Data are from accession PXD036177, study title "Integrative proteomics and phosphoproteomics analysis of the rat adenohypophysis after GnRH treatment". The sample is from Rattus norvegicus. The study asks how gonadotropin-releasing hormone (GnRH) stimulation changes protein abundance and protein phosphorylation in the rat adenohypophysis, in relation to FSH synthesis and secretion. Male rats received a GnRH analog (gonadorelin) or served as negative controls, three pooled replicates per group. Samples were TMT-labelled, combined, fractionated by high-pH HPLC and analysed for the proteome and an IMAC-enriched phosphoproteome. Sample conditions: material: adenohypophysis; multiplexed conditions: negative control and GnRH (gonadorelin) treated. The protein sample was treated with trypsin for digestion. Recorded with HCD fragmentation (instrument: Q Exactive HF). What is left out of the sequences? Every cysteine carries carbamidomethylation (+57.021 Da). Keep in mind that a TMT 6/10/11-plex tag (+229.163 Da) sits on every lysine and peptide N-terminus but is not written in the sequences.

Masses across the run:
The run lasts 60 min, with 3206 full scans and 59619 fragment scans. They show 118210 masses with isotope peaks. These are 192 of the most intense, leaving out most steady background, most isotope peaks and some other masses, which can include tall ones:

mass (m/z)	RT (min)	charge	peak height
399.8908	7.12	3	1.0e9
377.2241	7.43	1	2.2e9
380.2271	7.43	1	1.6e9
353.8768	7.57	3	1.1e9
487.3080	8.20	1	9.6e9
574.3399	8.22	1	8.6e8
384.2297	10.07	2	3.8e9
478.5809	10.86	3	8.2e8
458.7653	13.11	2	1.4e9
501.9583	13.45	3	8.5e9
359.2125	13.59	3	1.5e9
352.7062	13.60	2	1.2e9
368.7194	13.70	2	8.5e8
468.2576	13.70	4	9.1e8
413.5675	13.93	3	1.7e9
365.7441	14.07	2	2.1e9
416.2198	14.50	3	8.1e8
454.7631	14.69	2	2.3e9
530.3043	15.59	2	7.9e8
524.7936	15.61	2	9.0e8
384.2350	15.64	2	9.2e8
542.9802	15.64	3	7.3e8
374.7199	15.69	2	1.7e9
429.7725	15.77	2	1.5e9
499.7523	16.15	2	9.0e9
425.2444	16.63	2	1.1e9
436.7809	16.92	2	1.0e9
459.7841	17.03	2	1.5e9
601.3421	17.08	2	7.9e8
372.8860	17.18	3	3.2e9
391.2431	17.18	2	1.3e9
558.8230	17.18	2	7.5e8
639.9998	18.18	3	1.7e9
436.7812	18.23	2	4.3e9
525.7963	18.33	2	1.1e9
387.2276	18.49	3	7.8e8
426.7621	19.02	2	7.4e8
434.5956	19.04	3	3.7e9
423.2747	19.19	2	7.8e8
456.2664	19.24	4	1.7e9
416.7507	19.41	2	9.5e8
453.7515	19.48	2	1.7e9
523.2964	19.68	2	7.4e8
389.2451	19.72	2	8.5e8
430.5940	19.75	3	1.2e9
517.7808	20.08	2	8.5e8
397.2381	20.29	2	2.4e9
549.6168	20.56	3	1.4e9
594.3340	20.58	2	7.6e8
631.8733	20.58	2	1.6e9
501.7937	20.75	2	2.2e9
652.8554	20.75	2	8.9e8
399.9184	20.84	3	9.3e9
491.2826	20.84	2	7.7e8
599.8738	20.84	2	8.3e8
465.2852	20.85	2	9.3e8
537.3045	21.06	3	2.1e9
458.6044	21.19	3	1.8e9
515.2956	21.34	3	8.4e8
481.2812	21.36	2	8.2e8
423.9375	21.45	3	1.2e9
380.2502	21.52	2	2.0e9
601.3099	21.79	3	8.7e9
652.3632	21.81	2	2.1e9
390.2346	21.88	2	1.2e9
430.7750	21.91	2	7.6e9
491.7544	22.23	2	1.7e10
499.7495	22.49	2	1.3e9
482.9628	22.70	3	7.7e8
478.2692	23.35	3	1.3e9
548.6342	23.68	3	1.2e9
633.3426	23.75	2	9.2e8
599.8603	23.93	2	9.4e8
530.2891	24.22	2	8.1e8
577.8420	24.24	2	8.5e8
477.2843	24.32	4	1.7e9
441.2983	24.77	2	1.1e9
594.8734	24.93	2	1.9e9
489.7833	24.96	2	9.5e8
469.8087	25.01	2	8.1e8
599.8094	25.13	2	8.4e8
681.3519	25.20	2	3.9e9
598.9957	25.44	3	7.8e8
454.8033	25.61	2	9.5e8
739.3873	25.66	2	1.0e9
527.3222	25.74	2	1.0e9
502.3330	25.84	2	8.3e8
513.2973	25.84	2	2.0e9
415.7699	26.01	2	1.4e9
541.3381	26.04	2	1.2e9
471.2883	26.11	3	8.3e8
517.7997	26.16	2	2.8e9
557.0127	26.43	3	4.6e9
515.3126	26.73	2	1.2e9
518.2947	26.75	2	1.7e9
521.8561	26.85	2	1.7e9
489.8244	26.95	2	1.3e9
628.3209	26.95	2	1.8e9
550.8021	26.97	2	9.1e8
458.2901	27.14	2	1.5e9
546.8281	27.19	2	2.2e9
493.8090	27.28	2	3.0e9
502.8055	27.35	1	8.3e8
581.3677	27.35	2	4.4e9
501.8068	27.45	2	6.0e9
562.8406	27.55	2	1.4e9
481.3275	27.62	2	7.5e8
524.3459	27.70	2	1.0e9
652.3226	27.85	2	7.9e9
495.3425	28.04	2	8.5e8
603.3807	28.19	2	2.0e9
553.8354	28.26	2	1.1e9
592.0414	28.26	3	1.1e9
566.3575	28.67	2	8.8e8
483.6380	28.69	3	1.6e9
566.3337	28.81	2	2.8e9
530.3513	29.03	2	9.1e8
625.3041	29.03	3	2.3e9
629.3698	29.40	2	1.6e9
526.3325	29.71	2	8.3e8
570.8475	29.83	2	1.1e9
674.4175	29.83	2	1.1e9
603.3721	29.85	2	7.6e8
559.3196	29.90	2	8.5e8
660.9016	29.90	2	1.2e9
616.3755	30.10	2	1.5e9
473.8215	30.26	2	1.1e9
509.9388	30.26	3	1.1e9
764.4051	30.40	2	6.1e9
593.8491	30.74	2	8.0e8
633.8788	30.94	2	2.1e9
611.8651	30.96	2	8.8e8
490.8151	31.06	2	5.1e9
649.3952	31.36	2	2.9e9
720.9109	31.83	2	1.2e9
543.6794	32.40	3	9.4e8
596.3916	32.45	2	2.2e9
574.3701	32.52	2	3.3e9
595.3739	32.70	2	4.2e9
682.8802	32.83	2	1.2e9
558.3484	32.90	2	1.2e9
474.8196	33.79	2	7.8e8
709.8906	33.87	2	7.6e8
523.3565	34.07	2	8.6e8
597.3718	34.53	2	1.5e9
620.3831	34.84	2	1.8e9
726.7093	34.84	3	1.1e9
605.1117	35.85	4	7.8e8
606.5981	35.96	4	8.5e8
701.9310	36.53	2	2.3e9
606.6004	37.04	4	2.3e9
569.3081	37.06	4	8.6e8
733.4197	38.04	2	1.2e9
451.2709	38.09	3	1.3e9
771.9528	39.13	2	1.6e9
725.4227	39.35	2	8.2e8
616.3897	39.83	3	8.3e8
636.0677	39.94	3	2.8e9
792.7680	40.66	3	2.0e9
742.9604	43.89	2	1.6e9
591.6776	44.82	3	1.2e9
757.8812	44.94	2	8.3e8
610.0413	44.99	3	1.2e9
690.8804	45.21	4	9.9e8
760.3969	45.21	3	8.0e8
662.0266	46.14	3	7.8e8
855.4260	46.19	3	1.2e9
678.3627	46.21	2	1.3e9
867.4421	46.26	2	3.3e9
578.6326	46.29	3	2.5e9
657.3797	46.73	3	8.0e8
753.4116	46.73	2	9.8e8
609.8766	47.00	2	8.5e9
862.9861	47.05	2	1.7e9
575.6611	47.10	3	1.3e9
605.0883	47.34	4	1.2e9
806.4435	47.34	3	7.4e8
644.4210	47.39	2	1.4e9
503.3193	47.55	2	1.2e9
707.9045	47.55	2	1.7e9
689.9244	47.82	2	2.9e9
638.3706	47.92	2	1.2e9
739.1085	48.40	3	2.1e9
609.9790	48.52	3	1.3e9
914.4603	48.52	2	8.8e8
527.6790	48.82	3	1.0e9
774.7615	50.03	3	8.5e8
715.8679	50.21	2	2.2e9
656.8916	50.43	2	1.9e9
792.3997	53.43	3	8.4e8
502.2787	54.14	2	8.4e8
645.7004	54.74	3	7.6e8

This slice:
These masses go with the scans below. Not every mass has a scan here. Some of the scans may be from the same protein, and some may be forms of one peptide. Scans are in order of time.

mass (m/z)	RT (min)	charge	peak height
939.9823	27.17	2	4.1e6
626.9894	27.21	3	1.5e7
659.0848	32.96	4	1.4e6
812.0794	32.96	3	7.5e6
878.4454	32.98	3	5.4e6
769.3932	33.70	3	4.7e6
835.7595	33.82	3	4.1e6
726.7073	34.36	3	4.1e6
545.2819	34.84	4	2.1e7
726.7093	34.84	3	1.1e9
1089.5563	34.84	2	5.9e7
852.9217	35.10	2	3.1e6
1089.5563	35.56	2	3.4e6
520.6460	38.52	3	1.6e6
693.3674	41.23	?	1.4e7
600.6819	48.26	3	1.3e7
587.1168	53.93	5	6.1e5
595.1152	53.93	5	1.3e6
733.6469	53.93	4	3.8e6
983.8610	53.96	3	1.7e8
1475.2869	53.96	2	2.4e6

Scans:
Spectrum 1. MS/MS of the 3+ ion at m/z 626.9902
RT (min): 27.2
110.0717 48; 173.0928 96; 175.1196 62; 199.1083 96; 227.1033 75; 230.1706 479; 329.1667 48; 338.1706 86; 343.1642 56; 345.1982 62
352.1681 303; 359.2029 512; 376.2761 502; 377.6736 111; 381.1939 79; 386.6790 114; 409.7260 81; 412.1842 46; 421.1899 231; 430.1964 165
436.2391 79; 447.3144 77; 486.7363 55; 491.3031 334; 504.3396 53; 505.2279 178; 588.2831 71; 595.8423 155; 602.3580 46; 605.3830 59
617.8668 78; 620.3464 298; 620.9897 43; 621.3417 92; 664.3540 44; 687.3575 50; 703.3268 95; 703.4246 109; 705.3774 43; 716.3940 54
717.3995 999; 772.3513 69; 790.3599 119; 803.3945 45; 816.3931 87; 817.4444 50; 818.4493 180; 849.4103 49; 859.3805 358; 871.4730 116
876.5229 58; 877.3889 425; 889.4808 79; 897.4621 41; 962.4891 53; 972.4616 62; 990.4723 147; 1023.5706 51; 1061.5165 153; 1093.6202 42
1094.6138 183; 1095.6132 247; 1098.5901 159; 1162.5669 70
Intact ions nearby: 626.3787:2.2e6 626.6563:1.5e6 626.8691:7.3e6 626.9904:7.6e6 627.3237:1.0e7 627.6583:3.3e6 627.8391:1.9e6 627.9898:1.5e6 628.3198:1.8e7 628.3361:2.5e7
Sequence: DCPTSSLATPEDK
Probability: 99%
Alternative assignments: n/a
Annotation:
ion	m/z
y4	717.3995
y4^2	359.2029
y1	376.2761
cleaved tag	230.1706
b6	877.3889
b6-H2O	859.3805
y2	491.3031
y3	620.3464
y5	818.4493
b2	505.2279
b8	1061.5165
b7	990.4723
b5	790.3599
y6-H2O	871.4730
int(PT)	199.1083
int(AT)	173.0928
b4	703.3268
y5^2	409.7260
y6-H2O^2	436.2391
y6	889.4808
int(PE)	227.1033
b9	1162.5669
b5-H2O	772.3513
b1	345.1982
b7-H2O	972.4616
precursor-H2O^3	620.9897

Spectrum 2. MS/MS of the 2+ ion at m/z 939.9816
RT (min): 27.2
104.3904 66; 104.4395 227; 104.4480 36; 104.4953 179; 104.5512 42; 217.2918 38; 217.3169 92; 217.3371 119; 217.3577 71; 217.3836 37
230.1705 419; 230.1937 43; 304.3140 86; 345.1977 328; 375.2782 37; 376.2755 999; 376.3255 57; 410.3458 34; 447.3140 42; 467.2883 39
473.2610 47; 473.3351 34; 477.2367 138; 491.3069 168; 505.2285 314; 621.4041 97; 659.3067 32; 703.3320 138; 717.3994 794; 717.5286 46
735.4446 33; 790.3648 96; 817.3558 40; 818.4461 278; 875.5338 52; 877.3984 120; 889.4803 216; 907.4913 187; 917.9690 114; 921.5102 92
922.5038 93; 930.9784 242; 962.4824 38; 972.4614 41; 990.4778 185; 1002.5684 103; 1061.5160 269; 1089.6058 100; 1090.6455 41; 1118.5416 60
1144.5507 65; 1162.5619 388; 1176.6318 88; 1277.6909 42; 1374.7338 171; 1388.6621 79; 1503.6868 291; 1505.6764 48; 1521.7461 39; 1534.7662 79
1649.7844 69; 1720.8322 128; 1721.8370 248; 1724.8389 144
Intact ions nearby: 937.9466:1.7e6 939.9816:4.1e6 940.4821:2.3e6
Same neutral mass as scan 1, at another charge and at about the same time. Shared peaks include scan 1's b7, b8, b9, y1, y2, y4, y5 and y6.
Sequence: DCPTSSLATPEDK
Probability: 99%
Alternative assignments: n/a
Annotation:
ion	m/z
y1	376.2755
y4	717.3994
cleaved tag	230.1705
b9	1162.5619
b1	345.1977
b2	505.2285
b12	1503.6868
y5	818.4461
b8	1061.5160
precursor-H2O^2	930.9784
y6	889.4803
b7	990.4778
y11	1374.7338
y2	491.3069
b4	703.3320
a2	477.2367
b6	877.3984
y7	1002.5684
y8	1089.6058
b5	790.3648
y9	1176.6318
b11	1388.6621
y12	1534.7662
b9-H2O	1144.5507
y10	1277.6909
b7-H2O	972.4614
a7	962.4824

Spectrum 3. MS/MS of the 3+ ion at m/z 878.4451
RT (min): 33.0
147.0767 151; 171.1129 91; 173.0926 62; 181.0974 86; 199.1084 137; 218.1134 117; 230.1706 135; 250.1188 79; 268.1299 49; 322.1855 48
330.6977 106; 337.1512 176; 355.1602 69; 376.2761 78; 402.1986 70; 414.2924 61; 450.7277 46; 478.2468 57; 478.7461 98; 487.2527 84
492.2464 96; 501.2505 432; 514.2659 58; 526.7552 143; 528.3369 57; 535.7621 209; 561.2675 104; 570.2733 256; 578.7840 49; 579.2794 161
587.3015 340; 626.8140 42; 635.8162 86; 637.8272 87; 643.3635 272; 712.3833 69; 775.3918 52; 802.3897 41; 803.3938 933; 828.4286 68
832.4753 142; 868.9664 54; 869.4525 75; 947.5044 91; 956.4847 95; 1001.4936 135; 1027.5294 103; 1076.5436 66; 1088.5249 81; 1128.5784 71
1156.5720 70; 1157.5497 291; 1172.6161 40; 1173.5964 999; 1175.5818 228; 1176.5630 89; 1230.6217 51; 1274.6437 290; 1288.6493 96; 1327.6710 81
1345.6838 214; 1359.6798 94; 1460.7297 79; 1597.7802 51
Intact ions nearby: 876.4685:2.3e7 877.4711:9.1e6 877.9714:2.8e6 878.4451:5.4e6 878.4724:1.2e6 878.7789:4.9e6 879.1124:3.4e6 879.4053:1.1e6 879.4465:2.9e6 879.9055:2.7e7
Sequence: AINDCPTSSLATPEDKEQAQ
Probability: 99%
Alternative assignments: n/a
Annotation:
ion	m/z
y8	1173.5964
b5	803.3938
y8^2	587.3015
b9-H2O	1157.5497
y9	1274.6437
b4	643.3635
y10	1345.6838
y1	147.0767
y5	832.4753
int(PT)	199.1084
b7	1001.4936
cleaved tag	230.1706
y2	218.1134
b10	1288.6493
int(PEDKEQ)	956.4847
b11	1359.6798
int(PT-CO)	171.1129
y6	947.5044
y9^2	637.8272
int(PT-H2O)	181.0974
y10-H2O	1327.6710
b8	1088.5249
b12	1460.7297
y8-NH3	1156.5720
int(PEDKE)	828.4286
y7	1076.5436
int(AT)	173.0926
b2	414.2924
b3	528.3369
y8-NH3^2	578.7840

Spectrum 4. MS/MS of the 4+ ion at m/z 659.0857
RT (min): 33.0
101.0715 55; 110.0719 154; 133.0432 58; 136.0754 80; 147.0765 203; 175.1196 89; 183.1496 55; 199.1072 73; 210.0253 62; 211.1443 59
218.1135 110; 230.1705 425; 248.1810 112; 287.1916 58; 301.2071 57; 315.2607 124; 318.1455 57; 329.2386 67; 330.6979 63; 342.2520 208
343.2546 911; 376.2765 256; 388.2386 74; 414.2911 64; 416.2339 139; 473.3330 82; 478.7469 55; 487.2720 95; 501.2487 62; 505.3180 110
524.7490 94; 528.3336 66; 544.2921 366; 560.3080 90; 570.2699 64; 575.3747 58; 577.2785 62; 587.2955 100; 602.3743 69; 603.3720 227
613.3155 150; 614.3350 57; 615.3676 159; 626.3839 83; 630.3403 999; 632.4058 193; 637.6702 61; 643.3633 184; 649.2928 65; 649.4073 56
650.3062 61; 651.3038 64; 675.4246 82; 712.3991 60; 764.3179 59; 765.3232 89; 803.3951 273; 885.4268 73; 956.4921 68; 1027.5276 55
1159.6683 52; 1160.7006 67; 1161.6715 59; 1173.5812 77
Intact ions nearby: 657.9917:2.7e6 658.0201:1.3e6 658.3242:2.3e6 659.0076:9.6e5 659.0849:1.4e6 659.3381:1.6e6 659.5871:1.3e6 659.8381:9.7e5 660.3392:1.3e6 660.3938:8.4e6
The same neutral mass as scan 3, in a different charge state and at about the same time. Recurring here: scan 3's b2, b3, b4, b5, y1, y2 and y8^2.
Sequence: AINDCPTSSLATPEDKEQAQ
Probability: 90%
Alternative assignments: n/a
Annotation:
ion	m/z
cleaved tag	230.1705
b5	803.3951
y1	147.0765
b4	643.3633
a4	615.3676
y2	218.1135
y8^2	587.2955
b3	528.3336
b2	414.2911
imm. C(cam)	133.0432
b1	301.2071
imm. Q	101.0715

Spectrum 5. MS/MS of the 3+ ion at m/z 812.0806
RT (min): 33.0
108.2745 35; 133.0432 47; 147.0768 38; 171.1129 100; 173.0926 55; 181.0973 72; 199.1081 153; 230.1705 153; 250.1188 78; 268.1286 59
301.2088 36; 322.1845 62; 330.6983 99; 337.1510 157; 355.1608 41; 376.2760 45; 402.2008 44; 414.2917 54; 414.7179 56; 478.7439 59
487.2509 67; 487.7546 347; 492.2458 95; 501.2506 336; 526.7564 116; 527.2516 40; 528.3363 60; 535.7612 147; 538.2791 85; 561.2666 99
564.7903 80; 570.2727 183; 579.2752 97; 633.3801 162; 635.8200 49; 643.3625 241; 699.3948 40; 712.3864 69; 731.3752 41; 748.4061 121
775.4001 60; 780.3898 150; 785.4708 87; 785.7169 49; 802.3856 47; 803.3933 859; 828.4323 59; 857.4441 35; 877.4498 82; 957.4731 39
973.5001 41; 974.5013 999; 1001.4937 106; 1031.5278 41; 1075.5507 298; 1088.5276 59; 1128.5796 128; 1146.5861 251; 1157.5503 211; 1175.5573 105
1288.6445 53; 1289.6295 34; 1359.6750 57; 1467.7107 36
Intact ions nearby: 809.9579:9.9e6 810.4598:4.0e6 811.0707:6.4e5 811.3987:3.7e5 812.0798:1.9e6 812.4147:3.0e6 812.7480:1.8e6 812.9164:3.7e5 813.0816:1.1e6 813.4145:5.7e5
Relative to scan 3, the neutral mass is about 199.09 Da lighter. The two peak together, so the shorter may have broken off the longer in the ion source. The peaks in common include that scan's b3, b4, b5, b7, b8, b10, b11 and y1. Shifted by that mass, divided by the ion's charge: scan 3's y5 to 633.3801 (y3 here), y6 to 748.4061 (y4 here), y7 to 877.4498 (y5 here), y8 to 974.5013 (y6 here), y8^2 to 487.7546 (y6^2 here).
Sequence: AINDCPTSSLATPEDKEQ
Probability: 99%
Alternative assignments: n/a
Annotation:
ion	m/z
y6	974.5013
b5	803.3933
y6^2	487.7546
y7	1075.5507
y8	1146.5861
b4	643.3625
b9-H2O	1157.5503
y3	633.3801
cleaved tag	230.1705
int(PT)	199.1081
y8-H2O	1128.5796
y4	748.4061
b7	1001.4937
b9	1175.5573
int(PT-CO)	171.1129
y7^2	538.2791
y5	877.4498
y8-H2O^2	564.7903
int(PT-H2O)	181.0973
b3	528.3363
a5	775.4001
b8	1088.5276
int(PEDKE)	828.4323
b11	1359.6750
int(AT)	173.0926
b2	414.2917
b10	1288.6445
imm. C(cam)	133.0432
a7	973.5001
y4-NH3	731.3752
y6-NH3	957.4731
y1	147.0768
b1	301.2088

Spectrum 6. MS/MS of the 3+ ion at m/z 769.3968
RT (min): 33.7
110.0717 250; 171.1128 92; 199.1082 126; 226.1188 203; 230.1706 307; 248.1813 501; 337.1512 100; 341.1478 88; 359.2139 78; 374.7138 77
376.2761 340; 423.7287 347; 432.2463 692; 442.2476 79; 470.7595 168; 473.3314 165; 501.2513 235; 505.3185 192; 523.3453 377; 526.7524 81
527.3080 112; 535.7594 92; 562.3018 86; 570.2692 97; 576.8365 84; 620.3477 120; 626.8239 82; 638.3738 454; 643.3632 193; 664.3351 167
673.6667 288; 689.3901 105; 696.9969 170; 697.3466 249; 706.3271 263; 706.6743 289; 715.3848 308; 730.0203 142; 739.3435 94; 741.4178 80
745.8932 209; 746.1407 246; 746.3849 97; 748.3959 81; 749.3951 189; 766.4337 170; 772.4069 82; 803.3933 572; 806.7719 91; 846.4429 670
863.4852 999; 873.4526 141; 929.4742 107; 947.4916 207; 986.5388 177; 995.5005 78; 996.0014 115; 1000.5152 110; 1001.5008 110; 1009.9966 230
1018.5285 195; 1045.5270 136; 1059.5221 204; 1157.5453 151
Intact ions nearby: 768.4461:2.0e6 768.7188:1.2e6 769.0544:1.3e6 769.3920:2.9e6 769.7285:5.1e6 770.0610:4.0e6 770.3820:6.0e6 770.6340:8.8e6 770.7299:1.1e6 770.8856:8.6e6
Relative to scan 5, the neutral mass is about 128.05 Da lighter. Shared peaks include that scan's b4, b5 and b7. Shifted by that mass, divided by the ion's charge: scan 5's y3 to 505.3185 (y2 here), y4 to 620.3477 (y3 here), y5 to 749.3951 (y4 here), y6 to 846.4429 (y5 here), y6^2 to 423.7287 (y5^2 here).
Sequence: AINDCPTSSLATPEDKE
Probability: 99%
Alternative assignments: n/a
Annotation:
ion	m/z
y5	846.4429
b5	803.3933
y5^2	423.7287
cleaved tag	230.1706
y7-NH3^2	501.2513
y6	947.4916
y7	1018.5285
b4	643.3632
y2	505.3185
y4	749.3951
b9-H2O	1157.5453
y3	620.3477
b7	1001.5008
y7-H2O	1000.5152
y6-H2O	929.4742

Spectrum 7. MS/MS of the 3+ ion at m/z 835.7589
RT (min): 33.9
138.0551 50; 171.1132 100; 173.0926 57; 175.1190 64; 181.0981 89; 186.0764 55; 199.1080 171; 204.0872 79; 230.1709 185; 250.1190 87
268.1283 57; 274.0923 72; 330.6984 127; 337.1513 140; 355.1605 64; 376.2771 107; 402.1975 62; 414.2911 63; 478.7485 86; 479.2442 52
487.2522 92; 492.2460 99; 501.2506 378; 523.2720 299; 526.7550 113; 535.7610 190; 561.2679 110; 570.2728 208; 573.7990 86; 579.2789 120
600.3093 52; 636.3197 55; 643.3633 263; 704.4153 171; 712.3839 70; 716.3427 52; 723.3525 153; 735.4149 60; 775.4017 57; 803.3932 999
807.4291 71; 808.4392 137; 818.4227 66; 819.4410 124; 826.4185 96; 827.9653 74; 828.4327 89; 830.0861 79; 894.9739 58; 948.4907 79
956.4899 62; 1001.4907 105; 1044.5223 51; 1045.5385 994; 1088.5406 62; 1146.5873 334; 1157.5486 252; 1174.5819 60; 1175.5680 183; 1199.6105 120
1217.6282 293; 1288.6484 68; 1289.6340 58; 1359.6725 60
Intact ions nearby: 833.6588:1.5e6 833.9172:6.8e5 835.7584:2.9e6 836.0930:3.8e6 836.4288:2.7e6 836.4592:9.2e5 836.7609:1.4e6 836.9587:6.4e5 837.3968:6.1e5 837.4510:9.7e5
Against scan 5, the neutral mass is about 71.03 Da heavier. Shared peaks include that scan's b2, b4, b5, b7, b8, b9, b10 and b11. Moved by the same mass, divided by the ion's charge: that scan's y3 to 704.4153 (y4 here), y4 to 819.4410 (y5 here), y5 to 948.4907 (y6 here), y6 to 1045.5385 (y7 here), y6^2 to 523.2720 (y7^2 here).
Sequence: AINDCPTSSLATPEDKEQA
Probability: 99%
Alternative assignments: n/a
Annotation:
ion	m/z
b5	803.3932
y7	1045.5385
y8	1146.5873
y7^2	523.2720
y9	1217.6282
b4	643.3633
b9-H2O	1157.5486
cleaved tag	230.1709
b9	1175.5680
int(PT)	199.1080
y4	704.4153
y5	819.4410
y9-H2O	1199.6105
b7	1001.4907
int(PT-CO)	171.1132
int(PT-H2O)	181.0981
int(PEDKE)	828.4327
y8^2	573.7990
y6	948.4907
precursor-NH3^3	830.0861
b10	1288.6484
b2	414.2911
b8	1088.5406
int(PEDKEQ)	956.4899
b11	1359.6725
int(AT)	173.0926
a5	775.4017
y9-H2O^2	600.3093

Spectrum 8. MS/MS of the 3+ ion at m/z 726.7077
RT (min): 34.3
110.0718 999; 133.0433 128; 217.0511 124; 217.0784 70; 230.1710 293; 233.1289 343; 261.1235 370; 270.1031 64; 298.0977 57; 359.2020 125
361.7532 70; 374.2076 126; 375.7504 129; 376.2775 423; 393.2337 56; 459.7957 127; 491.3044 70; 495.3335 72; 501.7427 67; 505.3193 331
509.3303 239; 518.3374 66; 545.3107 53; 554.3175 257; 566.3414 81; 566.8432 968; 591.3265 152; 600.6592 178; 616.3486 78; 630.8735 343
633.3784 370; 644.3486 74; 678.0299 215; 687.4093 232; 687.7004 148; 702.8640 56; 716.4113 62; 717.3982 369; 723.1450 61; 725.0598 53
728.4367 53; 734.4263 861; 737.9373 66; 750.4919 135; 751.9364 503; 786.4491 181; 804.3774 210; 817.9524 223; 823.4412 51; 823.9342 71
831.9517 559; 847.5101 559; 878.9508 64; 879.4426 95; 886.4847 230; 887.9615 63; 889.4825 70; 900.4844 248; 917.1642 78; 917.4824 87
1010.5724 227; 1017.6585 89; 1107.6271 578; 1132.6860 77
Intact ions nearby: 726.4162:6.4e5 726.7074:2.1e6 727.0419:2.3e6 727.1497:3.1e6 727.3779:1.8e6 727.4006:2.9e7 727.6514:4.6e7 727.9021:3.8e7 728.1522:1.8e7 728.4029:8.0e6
Relative to scan 1, this peptide measures about 299.15 Da heavier. Shared peaks include that scan's y1, y2, y4, y4^2 and y6. Moved by the same mass: that scan's b1 to 644.3486 (b4 here), b2 to 804.3774 (b5 here).
Sequence: AIN(+0.98)DCPTSSLATPEDK
Probability: 75%
Alternative assignments: n/a
Annotation:
ion	m/z
y1	376.2775
y4	717.3982
cleaved tag	230.1710
b5	804.3774
imm. C(cam)	133.0433
y4^2	359.2020
a4	616.3486
b4	644.3486
y6	889.4825
y2	491.3044
y8^2	545.3107

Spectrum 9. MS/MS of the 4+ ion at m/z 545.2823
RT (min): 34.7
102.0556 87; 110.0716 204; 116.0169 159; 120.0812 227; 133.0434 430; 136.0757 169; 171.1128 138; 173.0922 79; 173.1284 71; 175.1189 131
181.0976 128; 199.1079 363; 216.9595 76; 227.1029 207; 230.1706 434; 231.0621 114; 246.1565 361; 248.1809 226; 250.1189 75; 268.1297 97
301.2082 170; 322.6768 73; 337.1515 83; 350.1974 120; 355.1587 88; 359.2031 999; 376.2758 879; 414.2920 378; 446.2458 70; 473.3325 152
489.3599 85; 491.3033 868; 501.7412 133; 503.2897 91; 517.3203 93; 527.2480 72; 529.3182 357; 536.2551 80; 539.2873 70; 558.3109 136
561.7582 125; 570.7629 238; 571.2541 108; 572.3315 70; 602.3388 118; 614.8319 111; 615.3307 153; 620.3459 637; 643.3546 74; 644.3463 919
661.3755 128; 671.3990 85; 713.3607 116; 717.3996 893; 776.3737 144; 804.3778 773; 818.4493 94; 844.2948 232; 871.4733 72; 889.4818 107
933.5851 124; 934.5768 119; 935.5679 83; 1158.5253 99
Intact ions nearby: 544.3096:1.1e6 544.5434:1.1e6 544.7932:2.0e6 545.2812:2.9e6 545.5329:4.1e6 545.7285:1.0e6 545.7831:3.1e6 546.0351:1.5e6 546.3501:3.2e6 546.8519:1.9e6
Relative to scan 1, the neutral mass is about 299.15 Da heavier. Shared peaks include that scan's y1, y2, y3, y4, y4^2, y5 and y6. Moved by the same mass: that scan's b1 to 644.3463 (b4 here), b2 to 804.3778 (b5 here).
Sequence: AIN(+0.98)DCPTSSLATPEDK
Probability: 99%
Alternative assignments: n/a
Annotation:
ion	m/z
y4^2	359.2031
b4	644.3463
y4	717.3996
y1	376.2758
y2	491.3033
b5	804.3778
y3	620.3459
cleaved tag	230.1706
imm. C(cam)	133.0434
b2	414.2920
int(PT)	199.1079
y2^2	246.1565
b3	529.3182
int(PE)	227.1029
b1	301.2082
int(PT-CO)	171.1128
int(PT-H2O)	181.0976
y4-H2O^2	350.1974
y3-H2O	602.3388
int(N(+0.98)D)	231.0621
y6	889.4818
b9-H2O	1158.5253
y5	818.4493
imm. E	102.0556
int(AT)	173.0922
y6-H2O	871.4733

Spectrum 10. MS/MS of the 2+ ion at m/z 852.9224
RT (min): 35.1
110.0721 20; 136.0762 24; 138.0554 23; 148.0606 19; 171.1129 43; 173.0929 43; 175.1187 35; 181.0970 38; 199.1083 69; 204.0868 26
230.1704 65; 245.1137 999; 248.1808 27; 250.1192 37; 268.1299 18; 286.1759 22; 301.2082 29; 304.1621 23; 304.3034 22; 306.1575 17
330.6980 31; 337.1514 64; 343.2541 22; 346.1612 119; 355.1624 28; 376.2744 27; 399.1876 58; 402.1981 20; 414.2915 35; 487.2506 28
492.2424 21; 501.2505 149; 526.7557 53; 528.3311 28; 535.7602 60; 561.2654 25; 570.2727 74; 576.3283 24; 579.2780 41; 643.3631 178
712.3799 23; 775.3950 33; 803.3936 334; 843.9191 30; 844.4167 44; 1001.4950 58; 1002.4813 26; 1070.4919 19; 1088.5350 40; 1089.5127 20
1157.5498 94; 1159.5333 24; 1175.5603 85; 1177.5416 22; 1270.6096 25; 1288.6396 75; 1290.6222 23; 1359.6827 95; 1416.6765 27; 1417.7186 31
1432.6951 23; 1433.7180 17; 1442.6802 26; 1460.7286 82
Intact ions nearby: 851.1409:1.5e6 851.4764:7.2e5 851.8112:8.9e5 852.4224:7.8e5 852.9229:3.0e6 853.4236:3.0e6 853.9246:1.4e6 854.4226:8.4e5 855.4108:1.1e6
Relative to scan 6, the neutral mass is about 601.34 Da lighter. Recurring here: scan 6's b4, b5 and b7. Shifted by that mass: scan 6's y4 to 148.0606 (y1 here), y6 to 346.1612 (y3 here).
Sequence: AINDCPTSSLATPE
Probability: 99%
Alternative assignments: n/a
Annotation:
ion	m/z
y2	245.1137
b5	803.3936
b4	643.3631
y3	346.1612
b11	1359.6827
b9-H2O	1157.5498
b9	1175.5603
b12	1460.7286
b10	1288.6396
int(PT)	199.1083
cleaved tag	230.1704
y4-H2O	399.1876
b7	1001.4950
precursor-H2O^2+i	844.4167
int(PT-CO)	171.1129
int(AT)	173.0929
b8	1088.5350
int(PT-H2O)	181.0970
b2	414.2915
a5	775.3950
precursor-H2O^2	843.9191
b1	301.2082
b3	528.3311
int(LAT)	286.1759
y1	148.0606

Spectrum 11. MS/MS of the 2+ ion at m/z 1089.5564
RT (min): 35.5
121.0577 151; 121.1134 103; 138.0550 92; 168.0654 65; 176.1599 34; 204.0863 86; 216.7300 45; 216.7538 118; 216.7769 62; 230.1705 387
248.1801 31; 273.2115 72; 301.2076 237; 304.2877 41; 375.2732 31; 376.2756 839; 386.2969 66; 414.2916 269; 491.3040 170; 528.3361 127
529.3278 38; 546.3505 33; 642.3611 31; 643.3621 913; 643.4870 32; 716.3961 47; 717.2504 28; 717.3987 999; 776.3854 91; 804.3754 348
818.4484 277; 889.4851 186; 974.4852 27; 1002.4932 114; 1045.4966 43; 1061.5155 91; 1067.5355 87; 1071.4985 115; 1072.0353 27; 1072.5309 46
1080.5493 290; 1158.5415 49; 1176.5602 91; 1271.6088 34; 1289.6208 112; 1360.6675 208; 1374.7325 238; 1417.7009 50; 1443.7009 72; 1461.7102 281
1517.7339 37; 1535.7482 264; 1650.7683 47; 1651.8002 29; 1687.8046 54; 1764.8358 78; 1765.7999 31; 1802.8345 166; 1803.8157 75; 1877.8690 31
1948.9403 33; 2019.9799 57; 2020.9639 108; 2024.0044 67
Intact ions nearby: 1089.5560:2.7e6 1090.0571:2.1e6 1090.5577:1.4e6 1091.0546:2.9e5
The same neutral mass and time as scan 9, whose b2, b3, b5, y2, y4, y5 and y6 are here too. So it is probably the same peptide, although on its own this scan gives no match.
Sequence: unknown

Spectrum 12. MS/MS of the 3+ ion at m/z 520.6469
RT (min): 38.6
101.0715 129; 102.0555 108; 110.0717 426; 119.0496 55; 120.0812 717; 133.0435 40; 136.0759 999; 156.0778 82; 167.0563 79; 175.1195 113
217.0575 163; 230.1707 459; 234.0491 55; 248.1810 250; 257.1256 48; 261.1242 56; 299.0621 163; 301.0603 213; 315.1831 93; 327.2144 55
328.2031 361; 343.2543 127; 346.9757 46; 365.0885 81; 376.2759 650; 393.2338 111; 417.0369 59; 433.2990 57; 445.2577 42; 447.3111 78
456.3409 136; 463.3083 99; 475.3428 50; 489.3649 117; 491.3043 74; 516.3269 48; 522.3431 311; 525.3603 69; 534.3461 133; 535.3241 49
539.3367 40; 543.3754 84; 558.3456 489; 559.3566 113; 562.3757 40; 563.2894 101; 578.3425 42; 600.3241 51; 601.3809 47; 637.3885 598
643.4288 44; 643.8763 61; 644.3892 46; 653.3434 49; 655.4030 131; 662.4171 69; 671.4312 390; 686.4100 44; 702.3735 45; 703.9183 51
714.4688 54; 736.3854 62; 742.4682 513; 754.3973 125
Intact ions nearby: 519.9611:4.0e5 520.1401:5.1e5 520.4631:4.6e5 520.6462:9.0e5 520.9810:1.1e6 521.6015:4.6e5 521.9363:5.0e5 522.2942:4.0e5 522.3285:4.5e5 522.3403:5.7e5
Sequence: IISQAYPE(-18.01)AK
Probability: 90%
Alternative assignments: n/a
Annotation:
ion	m/z
imm. Y	136.0759
y1	376.2759
y4-H2O	637.3885
b5	742.4682
y3	558.3456
cleaved tag	230.1707
b4	671.4312
y4^2	328.2031
b2	456.3409
y4	655.4030
imm. Q	101.0715
b1	343.2543
b3	543.3754
y2	447.3111
b3-H2O	525.3603
int(YP)	261.1242
a5	714.4688
y6^2	445.2577

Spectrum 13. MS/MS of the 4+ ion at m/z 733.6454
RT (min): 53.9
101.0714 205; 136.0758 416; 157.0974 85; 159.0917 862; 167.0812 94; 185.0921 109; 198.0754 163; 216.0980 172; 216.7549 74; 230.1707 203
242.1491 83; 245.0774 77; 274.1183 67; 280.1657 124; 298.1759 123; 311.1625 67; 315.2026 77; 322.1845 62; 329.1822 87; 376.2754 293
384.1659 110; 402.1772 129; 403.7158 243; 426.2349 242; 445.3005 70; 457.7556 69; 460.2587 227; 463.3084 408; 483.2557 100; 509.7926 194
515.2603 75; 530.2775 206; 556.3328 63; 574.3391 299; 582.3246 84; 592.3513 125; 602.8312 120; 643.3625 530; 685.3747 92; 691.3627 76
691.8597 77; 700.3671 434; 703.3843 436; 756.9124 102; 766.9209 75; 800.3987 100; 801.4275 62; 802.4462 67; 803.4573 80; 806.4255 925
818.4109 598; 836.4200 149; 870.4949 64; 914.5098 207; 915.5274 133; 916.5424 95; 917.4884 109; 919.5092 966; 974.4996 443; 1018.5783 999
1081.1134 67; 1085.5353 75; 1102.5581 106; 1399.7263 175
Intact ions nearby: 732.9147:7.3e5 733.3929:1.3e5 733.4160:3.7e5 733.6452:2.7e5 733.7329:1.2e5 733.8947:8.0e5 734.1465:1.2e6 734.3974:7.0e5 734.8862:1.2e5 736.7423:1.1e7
Sequence: none found

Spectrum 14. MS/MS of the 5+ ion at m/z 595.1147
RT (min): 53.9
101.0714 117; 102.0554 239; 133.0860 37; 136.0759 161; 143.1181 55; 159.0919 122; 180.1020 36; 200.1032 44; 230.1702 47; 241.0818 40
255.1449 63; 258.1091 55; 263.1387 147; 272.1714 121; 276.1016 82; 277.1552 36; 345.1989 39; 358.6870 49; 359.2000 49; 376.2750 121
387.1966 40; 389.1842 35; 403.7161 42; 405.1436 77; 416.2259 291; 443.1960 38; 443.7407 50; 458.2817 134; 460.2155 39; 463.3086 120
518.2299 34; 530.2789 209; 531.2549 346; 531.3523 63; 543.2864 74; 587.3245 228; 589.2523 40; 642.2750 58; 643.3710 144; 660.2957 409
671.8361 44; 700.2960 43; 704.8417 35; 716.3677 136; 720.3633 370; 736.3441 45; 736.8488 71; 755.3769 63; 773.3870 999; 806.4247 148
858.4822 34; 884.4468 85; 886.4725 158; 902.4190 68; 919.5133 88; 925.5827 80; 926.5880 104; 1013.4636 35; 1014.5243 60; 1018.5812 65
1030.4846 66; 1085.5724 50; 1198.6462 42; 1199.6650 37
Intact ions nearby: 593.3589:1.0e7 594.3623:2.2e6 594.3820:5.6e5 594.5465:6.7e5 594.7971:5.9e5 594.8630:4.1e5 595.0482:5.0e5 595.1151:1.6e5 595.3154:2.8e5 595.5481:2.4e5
Sequence: GNEIYLVWSQLPSLQGVDEESK with a sodium ion in place of a proton (+21.982 Da) (unlocalised)
Probability: 40%
Alternative assignments: n/a
Annotation:
ion	m/z
y11^2	720.3633
imm. E	102.0554
b3	530.2789
imm. Y	136.0759
b5	806.4247
b4	643.3710
imm. W	159.0919
y1	376.2750
y2	463.3086
imm. Q	101.0714
b6	919.5133
y14^2	884.4468
b7	1018.5812
cleaved tag	230.1702
y10^2	671.8361

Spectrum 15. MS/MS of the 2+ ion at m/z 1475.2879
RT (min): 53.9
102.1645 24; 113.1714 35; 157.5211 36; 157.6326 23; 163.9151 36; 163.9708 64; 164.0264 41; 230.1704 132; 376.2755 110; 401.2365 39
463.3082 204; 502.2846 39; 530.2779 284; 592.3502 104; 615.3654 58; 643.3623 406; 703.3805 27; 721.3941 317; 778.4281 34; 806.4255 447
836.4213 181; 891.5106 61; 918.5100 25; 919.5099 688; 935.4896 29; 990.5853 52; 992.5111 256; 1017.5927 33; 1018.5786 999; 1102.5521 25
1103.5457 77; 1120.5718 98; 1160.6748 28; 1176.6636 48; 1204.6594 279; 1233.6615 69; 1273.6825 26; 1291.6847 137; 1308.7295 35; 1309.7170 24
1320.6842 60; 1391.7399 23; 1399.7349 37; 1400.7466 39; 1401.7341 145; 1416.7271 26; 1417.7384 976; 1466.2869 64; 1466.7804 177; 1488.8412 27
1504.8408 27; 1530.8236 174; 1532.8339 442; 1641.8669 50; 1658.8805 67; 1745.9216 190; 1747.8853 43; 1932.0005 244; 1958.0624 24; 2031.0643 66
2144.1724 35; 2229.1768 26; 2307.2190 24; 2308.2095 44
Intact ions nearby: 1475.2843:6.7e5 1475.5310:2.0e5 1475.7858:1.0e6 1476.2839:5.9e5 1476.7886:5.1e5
Sequence: GNEIYLVWSQLPSLQGVDEESK
Probability: 99%
Alternative assignments: n/a
Annotation:
ion	m/z
b7	1018.5786
y11	1417.7384
b6	919.5099
b5	806.4255
b11	1532.8339
b4	643.3623
y4	721.3941
b3	530.2779
b8	1204.6594
y7	992.5111
y15	1932.0005
y2	463.3082
y14	1745.9216
y5	836.4213
precursor-NH3^2	1466.7804
y12	1530.8236
b10-H2O	1401.7341
b9	1291.6847
cleaved tag	230.1704
y1	376.2755
y3	592.3502
y8	1120.5718
y8-NH3	1103.5457
y9	1233.6615
y13	1658.8805
y16	2031.0643
precursor-H2O^2	1466.2869
a6	891.5106
y10	1320.6842
a4	615.3654
a7	990.5853
y13-NH3	1641.8669
a8	1176.6636
y18+i	2308.2095
y11-H2O+i	1400.7466
b2	401.2365
a3	502.2846
y11-H2O	1399.7349
a5	778.4281
y6	935.4896
y4-H2O	703.3805
a11	1504.8408
b18	2229.1768
b9-H2O	1273.6825
y8-H2O	1102.5521
y18	2307.2190
b15	1958.0624

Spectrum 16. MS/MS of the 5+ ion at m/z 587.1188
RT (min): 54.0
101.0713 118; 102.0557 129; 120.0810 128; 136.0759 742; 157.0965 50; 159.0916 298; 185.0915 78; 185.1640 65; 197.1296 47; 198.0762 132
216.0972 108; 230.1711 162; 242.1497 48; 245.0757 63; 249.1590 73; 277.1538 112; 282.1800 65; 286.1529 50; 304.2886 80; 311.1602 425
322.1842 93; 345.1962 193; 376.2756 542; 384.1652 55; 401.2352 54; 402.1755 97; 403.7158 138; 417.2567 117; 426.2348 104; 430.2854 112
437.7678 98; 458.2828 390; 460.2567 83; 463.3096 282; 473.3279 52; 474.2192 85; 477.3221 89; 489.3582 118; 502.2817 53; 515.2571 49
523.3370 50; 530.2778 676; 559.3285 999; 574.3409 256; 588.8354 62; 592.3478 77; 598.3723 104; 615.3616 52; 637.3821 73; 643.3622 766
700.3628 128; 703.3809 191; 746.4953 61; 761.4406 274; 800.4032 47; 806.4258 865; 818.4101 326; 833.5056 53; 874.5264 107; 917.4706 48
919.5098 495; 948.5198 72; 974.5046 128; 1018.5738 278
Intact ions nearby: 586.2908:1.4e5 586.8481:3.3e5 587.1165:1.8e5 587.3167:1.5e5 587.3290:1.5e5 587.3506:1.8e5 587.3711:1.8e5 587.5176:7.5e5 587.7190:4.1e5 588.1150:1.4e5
Compared with scan 15, this peptide measures about 18.00 Da lighter. The peaks in common include scan 15's b3, b4, b5, b6, b7, y1, y2 and y3. Moved by the same mass: scan 15's y4 to 703.3809, y5 to 818.4101, y6 to 917.4706, y7 to 974.5046.
Sequence: GNEIYLVWSQLPSLQGVDE(-18.01)ESK
Probability: 50%
Alternative assignments: GNEIYLVWSQLPSLQGVDEE(-18.01)SK [20%]; GNEIYLVWSQLPSLQGVD(-18.01)EESK [20%]
Annotation (first sequence):
ion	m/z
b5	806.4258
b4	643.3622
imm. Y	136.0759
b3	530.2778
y1	376.2756
b6	919.5098
y5	818.4101
imm. W	159.0916
y2	463.3096
b7	1018.5738
y3-H2O	574.3409
y4	703.3809
cleaved tag	230.1711
imm. E	102.0557
y11^2	700.3628
y7	974.5046
imm. Q	101.0713
int(IY)	277.1538
int(SQ)	216.0972
int(SQLP)	426.2348
int(WSQ)	402.1755
int(PS)	185.0915
y3	592.3478
int(IY-CO)	249.1590
int(WSQ-H2O)	384.1652
b2	401.2352
a3	502.2817
int(GV)	157.0965
int(VW)	286.1529
y6	917.4706
int(QL)	242.1497
y5-H2O	800.4032

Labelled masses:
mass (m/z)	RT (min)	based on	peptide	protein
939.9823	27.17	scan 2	DCPTSSLATPEDK	Prl
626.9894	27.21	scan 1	DCPTSSLATPEDK	Prl
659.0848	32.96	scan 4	AINDCPTSSLATPEDKEQAQ	Prl
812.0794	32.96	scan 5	AINDCPTSSLATPEDKEQ	Prl
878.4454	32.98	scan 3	AINDCPTSSLATPEDKEQAQ	Prl
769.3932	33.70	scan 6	AINDCPTSSLATPEDKE	Prl
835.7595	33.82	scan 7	AINDCPTSSLATPEDKEQA	Prl
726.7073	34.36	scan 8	AIN(+0.98)DCPTSSLATPEDK (uncertain)	Prl, if the peptide is right
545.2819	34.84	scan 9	AIN(+0.98)DCPTSSLATPEDK	Prl
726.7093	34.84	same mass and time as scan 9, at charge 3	AIN(+0.98)DCPTSSLATPEDK	Prl
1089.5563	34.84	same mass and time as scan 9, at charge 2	AIN(+0.98)DCPTSSLATPEDK	Prl
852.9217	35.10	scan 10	AINDCPTSSLATPE	Prl
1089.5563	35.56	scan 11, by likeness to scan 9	AIN(+0.98)DCPTSSLATPEDK	Prl
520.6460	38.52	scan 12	IISQAYPE(-18.01)AK	Prl
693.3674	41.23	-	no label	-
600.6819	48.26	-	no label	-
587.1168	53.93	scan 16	GNEIYLVWSQLPSLQGVDE(-18.01)ESK (site uncertain)	Prl
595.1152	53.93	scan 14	GNEIYLVWSQLPSLQGVDEESK with a sodium ion in place of a proton (+21.982 Da) (unlocalised) (only a guess)	Prl, if the peptide is right
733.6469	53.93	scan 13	no label	-
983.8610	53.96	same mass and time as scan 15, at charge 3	GNEIYLVWSQLPSLQGVDEESK	Prl
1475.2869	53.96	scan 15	GNEIYLVWSQLPSLQGVDEESK	Prl

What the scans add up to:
- Scans 1, 2, 3, 4, 5, 6, 7, 9, 10, 12, 15 and 16: 9 peptides of Prolactin (Prl, P01237). These scans cover residues 81-100 and 160-191 of its 226 residues. Scans 8 and 14 may belong here too.